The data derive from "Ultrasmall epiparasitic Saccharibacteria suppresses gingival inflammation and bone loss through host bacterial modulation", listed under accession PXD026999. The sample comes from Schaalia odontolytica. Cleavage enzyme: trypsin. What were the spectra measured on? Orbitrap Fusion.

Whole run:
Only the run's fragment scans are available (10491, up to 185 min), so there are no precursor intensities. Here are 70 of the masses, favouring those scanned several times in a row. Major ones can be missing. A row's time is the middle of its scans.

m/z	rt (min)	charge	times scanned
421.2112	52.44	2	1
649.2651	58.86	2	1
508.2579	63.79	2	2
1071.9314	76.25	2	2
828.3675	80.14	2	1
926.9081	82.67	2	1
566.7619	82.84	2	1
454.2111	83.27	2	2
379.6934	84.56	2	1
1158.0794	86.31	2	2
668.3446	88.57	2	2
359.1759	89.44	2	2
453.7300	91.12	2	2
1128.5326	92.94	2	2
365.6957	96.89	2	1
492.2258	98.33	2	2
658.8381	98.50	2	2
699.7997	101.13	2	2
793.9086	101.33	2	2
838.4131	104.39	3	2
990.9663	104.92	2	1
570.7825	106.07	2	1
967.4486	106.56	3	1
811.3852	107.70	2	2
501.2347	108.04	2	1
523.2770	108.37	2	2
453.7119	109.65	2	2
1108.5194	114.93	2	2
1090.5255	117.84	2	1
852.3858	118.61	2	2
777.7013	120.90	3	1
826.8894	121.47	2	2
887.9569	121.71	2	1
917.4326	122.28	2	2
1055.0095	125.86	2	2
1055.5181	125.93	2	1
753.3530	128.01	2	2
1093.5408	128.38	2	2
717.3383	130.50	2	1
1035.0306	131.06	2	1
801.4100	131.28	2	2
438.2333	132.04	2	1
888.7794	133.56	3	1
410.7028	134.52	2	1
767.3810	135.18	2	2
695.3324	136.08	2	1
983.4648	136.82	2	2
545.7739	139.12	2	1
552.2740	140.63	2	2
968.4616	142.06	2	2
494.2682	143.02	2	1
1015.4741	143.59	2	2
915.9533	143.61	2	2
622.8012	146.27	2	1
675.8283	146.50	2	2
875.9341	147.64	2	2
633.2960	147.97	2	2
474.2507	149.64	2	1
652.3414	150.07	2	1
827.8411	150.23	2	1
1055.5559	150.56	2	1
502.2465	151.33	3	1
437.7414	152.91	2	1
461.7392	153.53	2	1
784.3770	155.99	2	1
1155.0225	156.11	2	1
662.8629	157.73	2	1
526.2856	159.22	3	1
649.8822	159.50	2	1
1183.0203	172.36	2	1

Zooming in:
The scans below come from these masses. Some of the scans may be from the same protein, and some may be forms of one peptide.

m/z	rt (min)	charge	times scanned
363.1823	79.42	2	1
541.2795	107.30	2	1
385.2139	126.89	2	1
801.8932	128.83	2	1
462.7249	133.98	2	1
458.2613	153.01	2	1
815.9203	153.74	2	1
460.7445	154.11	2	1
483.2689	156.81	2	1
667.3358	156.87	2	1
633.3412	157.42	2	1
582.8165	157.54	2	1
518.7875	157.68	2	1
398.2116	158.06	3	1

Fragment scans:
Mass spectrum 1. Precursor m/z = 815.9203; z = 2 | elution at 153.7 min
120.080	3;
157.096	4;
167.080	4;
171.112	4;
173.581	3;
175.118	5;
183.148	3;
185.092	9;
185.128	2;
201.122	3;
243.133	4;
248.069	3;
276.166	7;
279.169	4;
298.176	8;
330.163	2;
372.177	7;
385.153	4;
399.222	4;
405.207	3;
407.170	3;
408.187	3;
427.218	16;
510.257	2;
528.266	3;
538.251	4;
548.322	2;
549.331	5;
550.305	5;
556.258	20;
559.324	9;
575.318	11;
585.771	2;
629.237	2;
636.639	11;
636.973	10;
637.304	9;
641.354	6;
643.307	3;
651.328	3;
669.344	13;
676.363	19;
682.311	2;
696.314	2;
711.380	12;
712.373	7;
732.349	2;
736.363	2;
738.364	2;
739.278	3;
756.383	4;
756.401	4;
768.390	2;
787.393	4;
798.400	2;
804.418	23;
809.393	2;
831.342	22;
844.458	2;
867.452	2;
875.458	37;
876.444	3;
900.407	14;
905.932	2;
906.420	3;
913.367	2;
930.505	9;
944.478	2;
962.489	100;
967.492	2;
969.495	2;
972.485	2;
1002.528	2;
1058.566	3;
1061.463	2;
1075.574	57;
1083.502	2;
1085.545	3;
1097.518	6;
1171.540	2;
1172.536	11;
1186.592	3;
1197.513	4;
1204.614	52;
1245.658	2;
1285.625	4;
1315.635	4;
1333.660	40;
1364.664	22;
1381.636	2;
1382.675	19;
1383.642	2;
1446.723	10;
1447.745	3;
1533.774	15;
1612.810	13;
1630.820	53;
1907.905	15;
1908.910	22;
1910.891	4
Top hit: PSLEELSAQTGLETR [almost certain, 99%]
Protein: Xaa-Pro aminopeptidase (APY09_05265, A0A0V8RTF0)
Fragment annotation:
y9 962.489
y10 1075.574
precursor 1630.820
y11 1204.614
y12 1333.660
y8 875.458
y7 804.418
b5 556.258
y6 676.363
b4 427.218
y14 1533.774
b6 669.344
y5 575.318
y13 1446.723
b2 185.092
b3 298.176
LEE internal 372.177
y2 276.166
a6 641.354
y1 175.118
GL internal 171.112
a2 157.096
b2-H2O 167.080
y7-NH3 787.393
LE internal 243.133
y12-H2O 1315.635
b7 756.383
b5-H2O 538.251
a4 399.222
y3 405.207
SL internal 201.122
a5 528.266
b6-H2O 651.328
y11-H2O 1186.592
b7-H2O 738.364
y9-H2O 944.478
b8-H2O 809.393
SLE internal 330.163

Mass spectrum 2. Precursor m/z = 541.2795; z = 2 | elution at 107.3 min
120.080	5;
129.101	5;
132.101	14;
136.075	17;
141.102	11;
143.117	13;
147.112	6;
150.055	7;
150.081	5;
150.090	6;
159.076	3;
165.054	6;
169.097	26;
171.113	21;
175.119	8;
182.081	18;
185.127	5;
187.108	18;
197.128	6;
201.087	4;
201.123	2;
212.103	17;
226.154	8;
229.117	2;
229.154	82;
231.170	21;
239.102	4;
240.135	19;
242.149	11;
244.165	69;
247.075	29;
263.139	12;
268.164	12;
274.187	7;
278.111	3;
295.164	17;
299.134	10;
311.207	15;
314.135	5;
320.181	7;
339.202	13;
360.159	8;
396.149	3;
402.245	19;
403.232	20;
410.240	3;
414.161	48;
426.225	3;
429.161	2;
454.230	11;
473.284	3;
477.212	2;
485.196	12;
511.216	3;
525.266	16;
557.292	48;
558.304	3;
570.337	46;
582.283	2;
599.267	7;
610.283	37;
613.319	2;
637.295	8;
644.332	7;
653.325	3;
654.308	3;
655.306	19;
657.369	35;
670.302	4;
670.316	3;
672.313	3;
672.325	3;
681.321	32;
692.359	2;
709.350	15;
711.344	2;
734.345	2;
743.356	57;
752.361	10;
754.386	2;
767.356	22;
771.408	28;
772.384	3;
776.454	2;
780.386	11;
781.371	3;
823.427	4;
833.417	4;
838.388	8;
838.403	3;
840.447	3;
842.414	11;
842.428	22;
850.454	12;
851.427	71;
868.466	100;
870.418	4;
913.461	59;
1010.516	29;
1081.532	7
Top hit: APAVADPTDPK [almost certain, 99%]
Protein: ABC transporter (APY09_06135, A0A0V8RSG1)
Fragment annotation:
y2 244.165
y9 913.461
y7 743.356
y5 557.292
y10 1010.516
b2 169.097
y8 842.428
b3 240.135
b6 525.266
a4 311.207
b4 339.202
PAV internal 268.164
PAVAD internal 454.230
a2 141.102
AVA internal 242.149
y2-H2O 226.154
b9 838.388
y1 147.112
y1-H2O 129.101
DPT internal 314.135
y6-H2O 654.308
y6 672.325
b5 410.240
DPTD internal 429.161

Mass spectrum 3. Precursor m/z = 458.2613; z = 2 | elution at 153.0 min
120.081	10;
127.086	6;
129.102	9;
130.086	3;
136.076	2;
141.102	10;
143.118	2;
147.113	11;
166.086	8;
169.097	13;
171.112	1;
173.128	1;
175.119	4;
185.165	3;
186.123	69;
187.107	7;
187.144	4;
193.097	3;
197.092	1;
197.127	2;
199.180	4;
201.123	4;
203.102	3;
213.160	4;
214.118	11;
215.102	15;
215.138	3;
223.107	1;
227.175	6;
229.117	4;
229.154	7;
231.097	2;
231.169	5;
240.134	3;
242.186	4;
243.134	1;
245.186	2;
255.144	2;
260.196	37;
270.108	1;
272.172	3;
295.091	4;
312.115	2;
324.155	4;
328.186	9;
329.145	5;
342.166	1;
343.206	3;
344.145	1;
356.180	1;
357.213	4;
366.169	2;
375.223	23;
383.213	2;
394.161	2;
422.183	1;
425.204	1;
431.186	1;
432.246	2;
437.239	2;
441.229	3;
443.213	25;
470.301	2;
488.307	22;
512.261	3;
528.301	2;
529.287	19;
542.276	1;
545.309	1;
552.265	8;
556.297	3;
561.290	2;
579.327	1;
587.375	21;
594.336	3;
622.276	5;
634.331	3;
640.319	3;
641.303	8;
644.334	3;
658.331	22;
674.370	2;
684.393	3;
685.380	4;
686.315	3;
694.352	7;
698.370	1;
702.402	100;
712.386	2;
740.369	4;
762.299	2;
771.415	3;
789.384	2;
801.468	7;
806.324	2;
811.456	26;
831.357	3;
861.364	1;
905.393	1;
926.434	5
Top hit: NVDVIDLK [about even, 50%] or NVDVIDIK [about even, 50%]
Mass alone cannot separate the I and L versions.
Protein: Large ribosomal subunit protein uL4 (rplD, A0A0V8RY58)
Fragment annotation, taking the likeliest candidate:
y6 702.402
a2 186.123
y2 260.196
DVID internal 443.213
y3 375.223
y4 488.307
y5 587.375
VD internal 215.102
b2 214.118
y1 147.113
DVI internal 328.186
y1-H2O 129.102
VD-CO internal 187.107
y7 801.468
b3 329.145
y3-H2O 357.213
ID internal 229.117
VI internal 213.160
ID-CO internal 201.123
y6-NH3 685.380
y2-H2O 242.186
VI-CO internal 185.165
y6-H2O 684.393
y1-NH3 130.086
y4-H2O 470.301
b3-NH3 312.115
b2-NH3 197.092

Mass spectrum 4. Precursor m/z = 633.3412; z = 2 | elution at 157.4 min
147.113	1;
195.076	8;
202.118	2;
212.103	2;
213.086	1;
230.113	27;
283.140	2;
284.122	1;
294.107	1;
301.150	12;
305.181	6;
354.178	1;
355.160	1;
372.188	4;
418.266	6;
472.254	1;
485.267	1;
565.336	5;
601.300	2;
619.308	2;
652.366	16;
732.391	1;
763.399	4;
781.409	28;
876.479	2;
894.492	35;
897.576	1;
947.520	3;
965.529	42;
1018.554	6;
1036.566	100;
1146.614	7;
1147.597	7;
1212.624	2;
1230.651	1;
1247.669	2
Top hit: TQAALESFLGTK [almost certain, 99%]
Protein: Large ribosomal subunit protein uL4 (rplD, A0A0V8RY58)
Fragment annotation:
y10 1036.566
y9 965.529
y8 894.492
y7 781.409
b2 230.113
y6 652.366
b3 301.150
y11-H2O 1146.614
y11-NH3 1147.597
y3 305.181
y4 418.266
y10-H2O 1018.554
y5 565.336
y7-H2O 763.399
b4 372.188
y9-H2O 947.520
b2-H2O 212.103
y8-H2O 876.479
a2 202.118
b3-H2O 283.140
b3-NH3 284.122
b4-NH3 355.160
b5 485.267
b2-NH3 213.086
y1 147.113
b4-H2O 354.178

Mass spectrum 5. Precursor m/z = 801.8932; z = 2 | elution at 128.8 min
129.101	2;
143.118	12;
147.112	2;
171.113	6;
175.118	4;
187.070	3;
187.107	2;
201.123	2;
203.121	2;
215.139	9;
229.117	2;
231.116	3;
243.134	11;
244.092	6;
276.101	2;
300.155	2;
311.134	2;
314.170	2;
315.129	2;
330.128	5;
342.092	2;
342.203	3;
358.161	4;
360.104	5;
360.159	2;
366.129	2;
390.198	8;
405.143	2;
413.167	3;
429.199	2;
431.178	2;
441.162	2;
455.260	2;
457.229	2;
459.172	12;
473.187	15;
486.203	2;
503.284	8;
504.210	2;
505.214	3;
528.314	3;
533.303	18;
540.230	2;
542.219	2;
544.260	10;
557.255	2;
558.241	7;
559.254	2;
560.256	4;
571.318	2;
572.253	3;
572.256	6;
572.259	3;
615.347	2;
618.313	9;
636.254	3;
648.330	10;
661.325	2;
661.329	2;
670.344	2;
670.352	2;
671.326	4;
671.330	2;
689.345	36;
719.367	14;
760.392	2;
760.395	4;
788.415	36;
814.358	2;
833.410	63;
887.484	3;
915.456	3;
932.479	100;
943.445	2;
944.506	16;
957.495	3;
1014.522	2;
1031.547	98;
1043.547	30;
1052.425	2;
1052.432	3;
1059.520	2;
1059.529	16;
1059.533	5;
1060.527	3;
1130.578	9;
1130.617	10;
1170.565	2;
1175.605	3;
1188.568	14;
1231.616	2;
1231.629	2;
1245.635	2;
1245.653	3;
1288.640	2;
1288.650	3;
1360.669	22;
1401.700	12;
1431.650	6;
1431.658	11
Top hit: IEDDVVVNADGTVTR [highly likely, 90%]
Protein: Xaa-Pro aminopeptidase (APY09_05265, A0A0V8RTF0)
Fragment annotation:
y9 932.479
y10 1031.547
y8 833.410
y13 1360.669
y5 533.303
b4 473.187
y7 719.367
EDDV internal 459.172
b2 243.134
y6 648.330
y11 1130.617
a5 544.260
a2 215.139
ADG internal 244.092
b5 572.256
DDV internal 330.128
EDD internal 360.104
b6 671.326
b3 358.161
y1 175.118
AD internal 187.070
y9-NH3 915.456
DDVV internal 429.199
y10-NH3 1014.522
y12 1245.635
TV internal 201.123
DVV internal 314.170
EDD-H2O internal 342.092

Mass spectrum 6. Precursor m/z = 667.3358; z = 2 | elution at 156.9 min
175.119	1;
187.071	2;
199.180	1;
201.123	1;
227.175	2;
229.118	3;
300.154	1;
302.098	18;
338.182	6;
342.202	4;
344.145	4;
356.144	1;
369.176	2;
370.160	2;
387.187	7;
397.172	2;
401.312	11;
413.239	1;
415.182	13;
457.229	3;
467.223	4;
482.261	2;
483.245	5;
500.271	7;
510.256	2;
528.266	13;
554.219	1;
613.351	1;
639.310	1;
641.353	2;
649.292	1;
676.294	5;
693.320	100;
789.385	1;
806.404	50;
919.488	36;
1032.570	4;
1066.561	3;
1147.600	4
Top hit: ADDLLIPEEYR [almost certain, 99%]
Protein: Xaa-Pro aminopeptidase (APY09_05265, A0A0V8RTF0)
Fragment annotation:
y5 693.320
y6 806.404
y7 919.488
b3 302.098
b4 415.182
b5 528.266
a4 387.187
a5 500.271
y2 338.182
y5-NH3 676.294
y8 1032.570
DLL internal 342.202
y9 1147.600
DDL internal 344.145
y3 467.223
DDLL internal 457.229
DL internal 229.118
b5-H2O 510.256
b2 187.071
LL internal 227.175
b4-H2O 397.172
b6 641.353
y1 175.119
LL-CO internal 199.180
DL-CO internal 201.123
PEE internal 356.144
a6 613.351

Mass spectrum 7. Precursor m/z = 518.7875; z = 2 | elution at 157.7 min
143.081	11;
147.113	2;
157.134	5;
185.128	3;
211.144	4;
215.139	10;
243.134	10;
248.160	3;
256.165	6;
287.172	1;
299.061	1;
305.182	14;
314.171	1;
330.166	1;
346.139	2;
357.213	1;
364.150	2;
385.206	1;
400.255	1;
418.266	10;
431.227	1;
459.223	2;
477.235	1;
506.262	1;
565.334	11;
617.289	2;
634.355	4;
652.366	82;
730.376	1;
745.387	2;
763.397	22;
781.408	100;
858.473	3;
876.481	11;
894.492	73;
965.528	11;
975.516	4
Compared with scan 4, the neutral mass is about 229.11 Da lighter. Recurring here: that scan's y1, y3, y4, y5, y6, y7, y8 and y9. Moved by the same mass: scan 4's b4 to 143.081 (b2 here), b5 to 256.165 (b3 here).
Top hit: AALESFLGTK [almost certain, 99%]
Protein: Large ribosomal subunit protein uL4 (rplD, A0A0V8RY58)
Fragment annotation:
y7 781.408
y6 652.366
y8 894.492
y7-H2O 763.397
y3 305.182
b2 143.081
y5 565.334
y9 965.528
y8-H2O 876.481
LE-CO internal 215.139
y4 418.266
LE internal 243.134
b3 256.165
AL-CO internal 157.134
y6-H2O 634.355
AL internal 185.128
y2 248.160
y1 147.113
ESF-H2O internal 346.139
ESF internal 364.150
LES internal 330.166
b4 385.206
LESF internal 477.235
ALE internal 314.171
y3-H2O 287.172
a4 357.213
y4-H2O 400.255

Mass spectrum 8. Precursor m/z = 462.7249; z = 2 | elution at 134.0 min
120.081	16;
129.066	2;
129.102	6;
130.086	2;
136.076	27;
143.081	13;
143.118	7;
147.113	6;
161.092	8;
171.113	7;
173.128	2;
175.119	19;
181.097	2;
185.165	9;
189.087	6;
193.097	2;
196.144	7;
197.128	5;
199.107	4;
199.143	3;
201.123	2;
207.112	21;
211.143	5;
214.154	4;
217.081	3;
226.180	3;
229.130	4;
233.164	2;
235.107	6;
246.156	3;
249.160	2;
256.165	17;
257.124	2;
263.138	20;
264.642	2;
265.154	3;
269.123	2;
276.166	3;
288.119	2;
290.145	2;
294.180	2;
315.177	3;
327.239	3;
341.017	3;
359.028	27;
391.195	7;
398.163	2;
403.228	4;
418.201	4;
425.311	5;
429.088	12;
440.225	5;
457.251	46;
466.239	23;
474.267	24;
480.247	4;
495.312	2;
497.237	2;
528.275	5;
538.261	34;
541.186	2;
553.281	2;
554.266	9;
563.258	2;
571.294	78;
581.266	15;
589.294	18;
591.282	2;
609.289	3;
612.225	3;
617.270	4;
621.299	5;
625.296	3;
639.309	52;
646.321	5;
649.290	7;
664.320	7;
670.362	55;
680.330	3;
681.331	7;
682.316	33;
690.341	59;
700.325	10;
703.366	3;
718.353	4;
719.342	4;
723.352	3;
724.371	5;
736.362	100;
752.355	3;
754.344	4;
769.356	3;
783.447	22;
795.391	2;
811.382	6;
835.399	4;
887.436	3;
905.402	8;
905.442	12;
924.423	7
Top hit: AYTDAIDR [highly likely, 90%]
Protein: PhoH-like protein (CYJ22_06905, A0A2I1HZJ2)
Fragment annotation:
y6 690.341
imm(Y) 136.076
y4 474.267
a2 207.112
y1 175.119
y5 589.294
b2 235.107
y7-H2O++ 418.201
y3 403.228
y7-H2O 835.399
y2 290.145
TDA internal 288.119
Likely co-fragmented peptide: STPTFSER (2+), giving b2 189.087, y3 391.195, y4 538.261, y5 639.309, y6 736.362

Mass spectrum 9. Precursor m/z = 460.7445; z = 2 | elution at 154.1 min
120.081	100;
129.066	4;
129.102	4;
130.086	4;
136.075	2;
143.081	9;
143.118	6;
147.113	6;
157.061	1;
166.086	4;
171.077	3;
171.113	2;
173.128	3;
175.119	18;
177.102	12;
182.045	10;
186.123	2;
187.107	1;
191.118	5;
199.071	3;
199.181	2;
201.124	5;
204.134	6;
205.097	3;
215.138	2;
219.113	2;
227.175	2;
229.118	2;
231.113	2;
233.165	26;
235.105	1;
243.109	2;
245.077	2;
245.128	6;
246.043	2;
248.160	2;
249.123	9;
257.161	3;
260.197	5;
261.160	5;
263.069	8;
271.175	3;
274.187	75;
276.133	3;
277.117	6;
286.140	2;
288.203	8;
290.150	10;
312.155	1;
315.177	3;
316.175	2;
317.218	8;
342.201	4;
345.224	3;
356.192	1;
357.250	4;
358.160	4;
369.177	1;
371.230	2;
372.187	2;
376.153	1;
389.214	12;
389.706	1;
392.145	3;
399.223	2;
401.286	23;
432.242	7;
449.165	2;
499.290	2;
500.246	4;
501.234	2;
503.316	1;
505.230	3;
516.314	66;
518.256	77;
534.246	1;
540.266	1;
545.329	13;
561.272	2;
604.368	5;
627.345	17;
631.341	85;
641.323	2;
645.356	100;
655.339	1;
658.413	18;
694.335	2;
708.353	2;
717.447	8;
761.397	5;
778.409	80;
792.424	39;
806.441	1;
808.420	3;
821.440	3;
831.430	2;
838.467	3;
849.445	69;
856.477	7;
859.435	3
Top hit: AGFEDIIR [highly likely, 85%] or AGFEDILR [less likely, 10%]
Mass alone cannot separate the I and L versions.
Protein: Xaa-Pro aminopeptidase (APY09_05265, A0A0V8RTF0)
Fragment annotation, taking the likeliest candidate:
y5 645.356
imm(F) 120.081
y7 849.445
y4 516.314
y6 792.424
y3 401.286
y1 175.119
y5-H2O 627.345
GF-CO internal 177.102
FE-CO internal 249.123
y2 288.203
FE internal 277.117
DI-CO internal 201.124
DII internal 342.201
b2 129.066
EDI internal 358.160
y2-NH3 271.175
FEDI internal 505.230
GF internal 205.097
b3 276.133
FED internal 392.145
II-CO internal 199.181
DI internal 229.118
y4-NH3 499.290
y7-H2O 831.430
GFED internal 449.165
ED internal 245.077
II internal 227.175
Likely co-fragmented peptide: AAFIEDVR (2+), giving b2 143.081, y2 274.187, b3 290.150, y3 389.214, y4 518.256, y5 631.341, y6 778.409

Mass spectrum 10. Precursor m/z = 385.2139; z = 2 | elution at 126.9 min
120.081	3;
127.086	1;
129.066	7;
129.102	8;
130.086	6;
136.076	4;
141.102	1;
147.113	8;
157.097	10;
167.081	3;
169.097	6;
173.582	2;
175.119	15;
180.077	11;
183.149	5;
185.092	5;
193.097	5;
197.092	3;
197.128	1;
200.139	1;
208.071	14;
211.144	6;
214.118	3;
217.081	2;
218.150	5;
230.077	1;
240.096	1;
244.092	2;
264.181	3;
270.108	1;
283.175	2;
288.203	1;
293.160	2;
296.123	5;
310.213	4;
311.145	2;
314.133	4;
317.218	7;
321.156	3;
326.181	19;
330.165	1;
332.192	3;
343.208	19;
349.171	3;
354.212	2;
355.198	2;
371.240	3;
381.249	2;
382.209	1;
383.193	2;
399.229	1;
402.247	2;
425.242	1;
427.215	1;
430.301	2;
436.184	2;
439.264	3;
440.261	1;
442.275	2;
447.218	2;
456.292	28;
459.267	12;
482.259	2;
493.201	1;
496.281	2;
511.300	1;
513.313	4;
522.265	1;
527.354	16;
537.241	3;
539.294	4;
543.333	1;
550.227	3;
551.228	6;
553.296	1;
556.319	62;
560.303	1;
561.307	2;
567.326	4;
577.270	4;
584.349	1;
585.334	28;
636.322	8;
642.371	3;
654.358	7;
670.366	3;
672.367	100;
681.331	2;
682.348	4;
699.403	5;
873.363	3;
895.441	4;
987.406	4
Top hit: PSELPAR [almost certain, 98%]
Protein: Xaa-Pro aminopeptidase (APY09_05265, A0A0V8RTF0)
Fragment annotation:
y6 672.367
y4 456.292
y5 585.334
y3-NH3 326.181
y3 343.208
y1 175.119
a2 157.097
y6-H2O 654.358
LP internal 211.144
PA internal 169.097
b2 185.092
LP-CO internal 183.149
b3-H2O 296.123
b3 314.133
y5-H2O 567.326
y4-NH3 439.264
b2-H2O 167.081
SE internal 217.081
SEL internal 330.165
PA-CO internal 141.102
b4 427.215

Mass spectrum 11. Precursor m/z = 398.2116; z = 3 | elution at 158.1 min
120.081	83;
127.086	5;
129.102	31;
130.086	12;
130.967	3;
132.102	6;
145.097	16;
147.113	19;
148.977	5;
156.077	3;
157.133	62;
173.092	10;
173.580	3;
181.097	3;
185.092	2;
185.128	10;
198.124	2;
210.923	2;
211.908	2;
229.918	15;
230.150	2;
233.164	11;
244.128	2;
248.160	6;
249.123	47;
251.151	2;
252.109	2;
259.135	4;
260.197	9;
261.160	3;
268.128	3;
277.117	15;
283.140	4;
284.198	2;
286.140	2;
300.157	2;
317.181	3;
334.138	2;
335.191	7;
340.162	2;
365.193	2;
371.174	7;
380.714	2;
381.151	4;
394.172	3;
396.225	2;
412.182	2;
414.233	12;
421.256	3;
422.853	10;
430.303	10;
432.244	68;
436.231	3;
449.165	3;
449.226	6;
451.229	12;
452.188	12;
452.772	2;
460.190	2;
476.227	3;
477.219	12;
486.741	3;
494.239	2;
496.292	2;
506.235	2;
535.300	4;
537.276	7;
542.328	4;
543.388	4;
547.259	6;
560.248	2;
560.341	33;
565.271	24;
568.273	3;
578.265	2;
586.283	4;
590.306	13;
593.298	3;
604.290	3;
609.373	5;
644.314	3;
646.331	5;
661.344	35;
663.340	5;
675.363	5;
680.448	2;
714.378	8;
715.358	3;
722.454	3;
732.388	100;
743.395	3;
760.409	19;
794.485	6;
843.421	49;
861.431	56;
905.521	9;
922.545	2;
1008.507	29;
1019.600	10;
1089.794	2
Top hit: ALFEGDKPSTK [almost certain, 99%]
Protein: Large ribosomal subunit protein uL4 (rplD, A0A0V8RY58)
Fragment annotation:
y7 732.388
imm(F) 120.081
y4 432.244
a2 157.133
y8 861.431
y8-H2O 843.421
FE-CO internal 249.123
y5 560.341
y1-H2O 129.102
y9 1008.507
y1 147.113
FE internal 277.117
y1-NH3 130.086
y4-H2O 414.233
LF-CO internal 233.164
b2 185.128
y7-H2O 714.378
y3 335.191
y2 248.160
y6 675.363
y5-H2O 542.328
y7-NH3 715.358
y3-H2O 317.181
FEGD internal 449.165
LF internal 261.160
PST-H2O internal 268.128
DK internal 244.128
PST internal 286.140
FEG internal 334.138
y2-H2O 230.150
PS internal 185.092

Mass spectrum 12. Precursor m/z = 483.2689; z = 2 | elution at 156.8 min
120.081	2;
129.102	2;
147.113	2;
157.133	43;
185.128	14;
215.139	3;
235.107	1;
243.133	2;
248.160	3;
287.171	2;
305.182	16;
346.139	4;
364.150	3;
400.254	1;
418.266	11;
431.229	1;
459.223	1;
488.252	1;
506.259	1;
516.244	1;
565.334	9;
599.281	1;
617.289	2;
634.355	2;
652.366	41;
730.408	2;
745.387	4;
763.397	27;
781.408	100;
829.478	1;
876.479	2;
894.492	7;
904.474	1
Compared with scan 7, the neutral mass is about 71.04 Da lighter. Recurring here: that scan's y1, y2, y3, y4, y5, y6, y7 and y8. Shifted by that mass: scan 7's b3 to 185.128 (b2 here).
Top hit: ALESFLGTK [almost certain, 99%]
Protein: Large ribosomal subunit protein uL4 (rplD, A0A0V8RY58)
Fragment annotation:
y7 781.408
a2 157.133
y6 652.366
y7-H2O 763.397
y3 305.182
b2 185.128
y4 418.266
y5 565.334
y8 894.492
ESF-H2O internal 346.139
ESF internal 364.150
y2 248.160
LE-CO internal 215.139
y6-H2O 634.355
imm(F) 120.081
LE internal 243.133
y1 147.113
y8-H2O 876.479
y3-H2O 287.171
y1-H2O 129.102
SF internal 235.107
y4-H2O 400.254

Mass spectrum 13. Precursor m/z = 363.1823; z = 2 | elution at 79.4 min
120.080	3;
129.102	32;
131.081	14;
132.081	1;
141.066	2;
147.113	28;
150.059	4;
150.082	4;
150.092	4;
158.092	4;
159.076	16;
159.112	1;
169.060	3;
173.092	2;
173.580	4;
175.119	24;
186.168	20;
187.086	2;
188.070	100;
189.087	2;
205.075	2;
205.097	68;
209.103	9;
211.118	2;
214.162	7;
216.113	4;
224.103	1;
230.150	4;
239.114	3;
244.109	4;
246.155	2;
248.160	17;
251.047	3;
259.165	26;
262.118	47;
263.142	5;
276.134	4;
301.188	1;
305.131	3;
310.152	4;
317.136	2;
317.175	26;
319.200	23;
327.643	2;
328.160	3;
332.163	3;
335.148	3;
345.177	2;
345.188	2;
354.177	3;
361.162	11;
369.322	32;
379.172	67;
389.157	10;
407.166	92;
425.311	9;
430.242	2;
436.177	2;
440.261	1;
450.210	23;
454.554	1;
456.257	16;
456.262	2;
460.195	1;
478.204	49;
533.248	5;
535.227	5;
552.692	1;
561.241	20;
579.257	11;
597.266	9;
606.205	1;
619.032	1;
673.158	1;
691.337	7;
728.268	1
Top hit: [Gln->pyro-Glu]-QGTHATK [almost certain, 98%]
Protein: Large ribosomal subunit protein uL4 (rplD, A0A0V8RY58)
Fragment annotation:
b4 407.166
a4 379.172
b5 478.204
y1-H2O 129.102
y1 147.113
y3 319.200
a5 450.210
b6-H2O 561.241
y2 248.160
y4 456.257
b6 579.257
b4-H2O 389.157
y2-H2O 230.150
THA internal 310.152
precursor-H2O++ 354.177
b2 169.060
a2 141.066
b5-H2O 460.195
y3-H2O 301.188

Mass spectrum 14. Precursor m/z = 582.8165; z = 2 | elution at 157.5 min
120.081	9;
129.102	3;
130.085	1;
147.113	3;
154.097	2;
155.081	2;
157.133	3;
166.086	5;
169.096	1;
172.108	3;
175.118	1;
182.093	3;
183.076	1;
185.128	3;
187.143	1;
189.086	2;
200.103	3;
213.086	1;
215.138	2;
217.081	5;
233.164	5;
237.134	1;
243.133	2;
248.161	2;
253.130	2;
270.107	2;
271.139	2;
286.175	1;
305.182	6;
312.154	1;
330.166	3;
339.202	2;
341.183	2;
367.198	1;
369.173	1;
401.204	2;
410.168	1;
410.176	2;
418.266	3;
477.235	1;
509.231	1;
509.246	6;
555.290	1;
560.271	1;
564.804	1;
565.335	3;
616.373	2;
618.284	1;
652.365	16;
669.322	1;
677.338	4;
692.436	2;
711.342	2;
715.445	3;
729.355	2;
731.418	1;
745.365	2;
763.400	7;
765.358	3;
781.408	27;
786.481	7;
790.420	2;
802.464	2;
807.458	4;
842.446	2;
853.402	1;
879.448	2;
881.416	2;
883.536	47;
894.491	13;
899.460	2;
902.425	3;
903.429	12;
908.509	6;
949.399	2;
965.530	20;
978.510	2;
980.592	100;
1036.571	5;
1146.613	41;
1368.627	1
Against scan 4, this peptide measures about 101.05 Da lighter. The peaks in common include scan 4's y3, y4, y5, y6, y7, y8, y9 and y10. Moved by the same mass: scan 4's b3 to 200.103 (b2 here), b4 to 271.139 (b3 here).
Top hit: QAALESFLGTK [almost certain, 99%]
Protein: Large ribosomal subunit protein uL4 (rplD, A0A0V8RY58)
Fragment annotation:
y7 781.408
y9 965.530
y6 652.365
y8 894.491
imm(F) 120.081
y7-H2O 763.400
y3 305.182
y10 1036.571
y4 418.266
LES internal 330.166
y1-H2O 129.102
y1 147.113
a2 172.108
b2 200.103
b2-H2O 182.093
y5 565.335
b7-H2O 729.355
b3 271.139
b9-H2O 899.460
ALES internal 401.204
b3-H2O 253.130
b8-H2O 842.446
y2 248.161
y1-NH3 130.085
b4-NH3 367.198
LESF internal 477.235
LES-H2O internal 312.154
b2-NH3 183.076

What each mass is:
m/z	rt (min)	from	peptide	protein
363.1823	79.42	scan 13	[Gln->pyro-Glu]-QGTHATK	rplD
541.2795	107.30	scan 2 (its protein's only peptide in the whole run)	APAVADPTDPK	ABC transporter (A0A0V8RSG1) (rests on one peptide)
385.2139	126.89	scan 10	PSELPAR	Xaa-Pro aminopeptidase (A0A0V8RTF0)
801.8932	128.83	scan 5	IEDDVVVNADGTVTR	Xaa-Pro aminopeptidase (A0A0V8RTF0)
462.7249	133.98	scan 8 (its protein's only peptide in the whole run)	AYTDAIDR	PhoH-like protein (A0A2I1HZJ2) (rests on one peptide)
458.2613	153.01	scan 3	NVDVIDLK (I or L uncertain)	rplD
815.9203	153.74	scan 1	PSLEELSAQTGLETR	Xaa-Pro aminopeptidase (A0A0V8RTF0)
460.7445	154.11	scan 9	AGFEDIIR	Xaa-Pro aminopeptidase (A0A0V8RTF0)
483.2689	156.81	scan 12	ALESFLGTK	rplD
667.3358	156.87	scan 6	ADDLLIPEEYR	Xaa-Pro aminopeptidase (A0A0V8RTF0)
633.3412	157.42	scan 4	TQAALESFLGTK	rplD
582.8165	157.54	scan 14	QAALESFLGTK	rplD
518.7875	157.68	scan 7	AALESFLGTK	rplD
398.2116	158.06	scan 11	ALFEGDKPSTK	rplD

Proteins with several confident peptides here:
- Scans 1, 5, 6, 9 and 10: 5 peptides of Xaa-Pro aminopeptidase (APY09_05265, A0A0V8RTF0). These scans cover residues 37-43, 148-162, 244-251, 450-460 and 466-480 of its 502 residues.
- Scans 3, 4, 7, 11, 12, 13 and 14: 7 peptides of Large ribosomal subunit protein uL4 (rplD, A0A0V8RY58). These scans cover residues 6-13, 49-55, 131-141 and 199-210 of its 214 residues.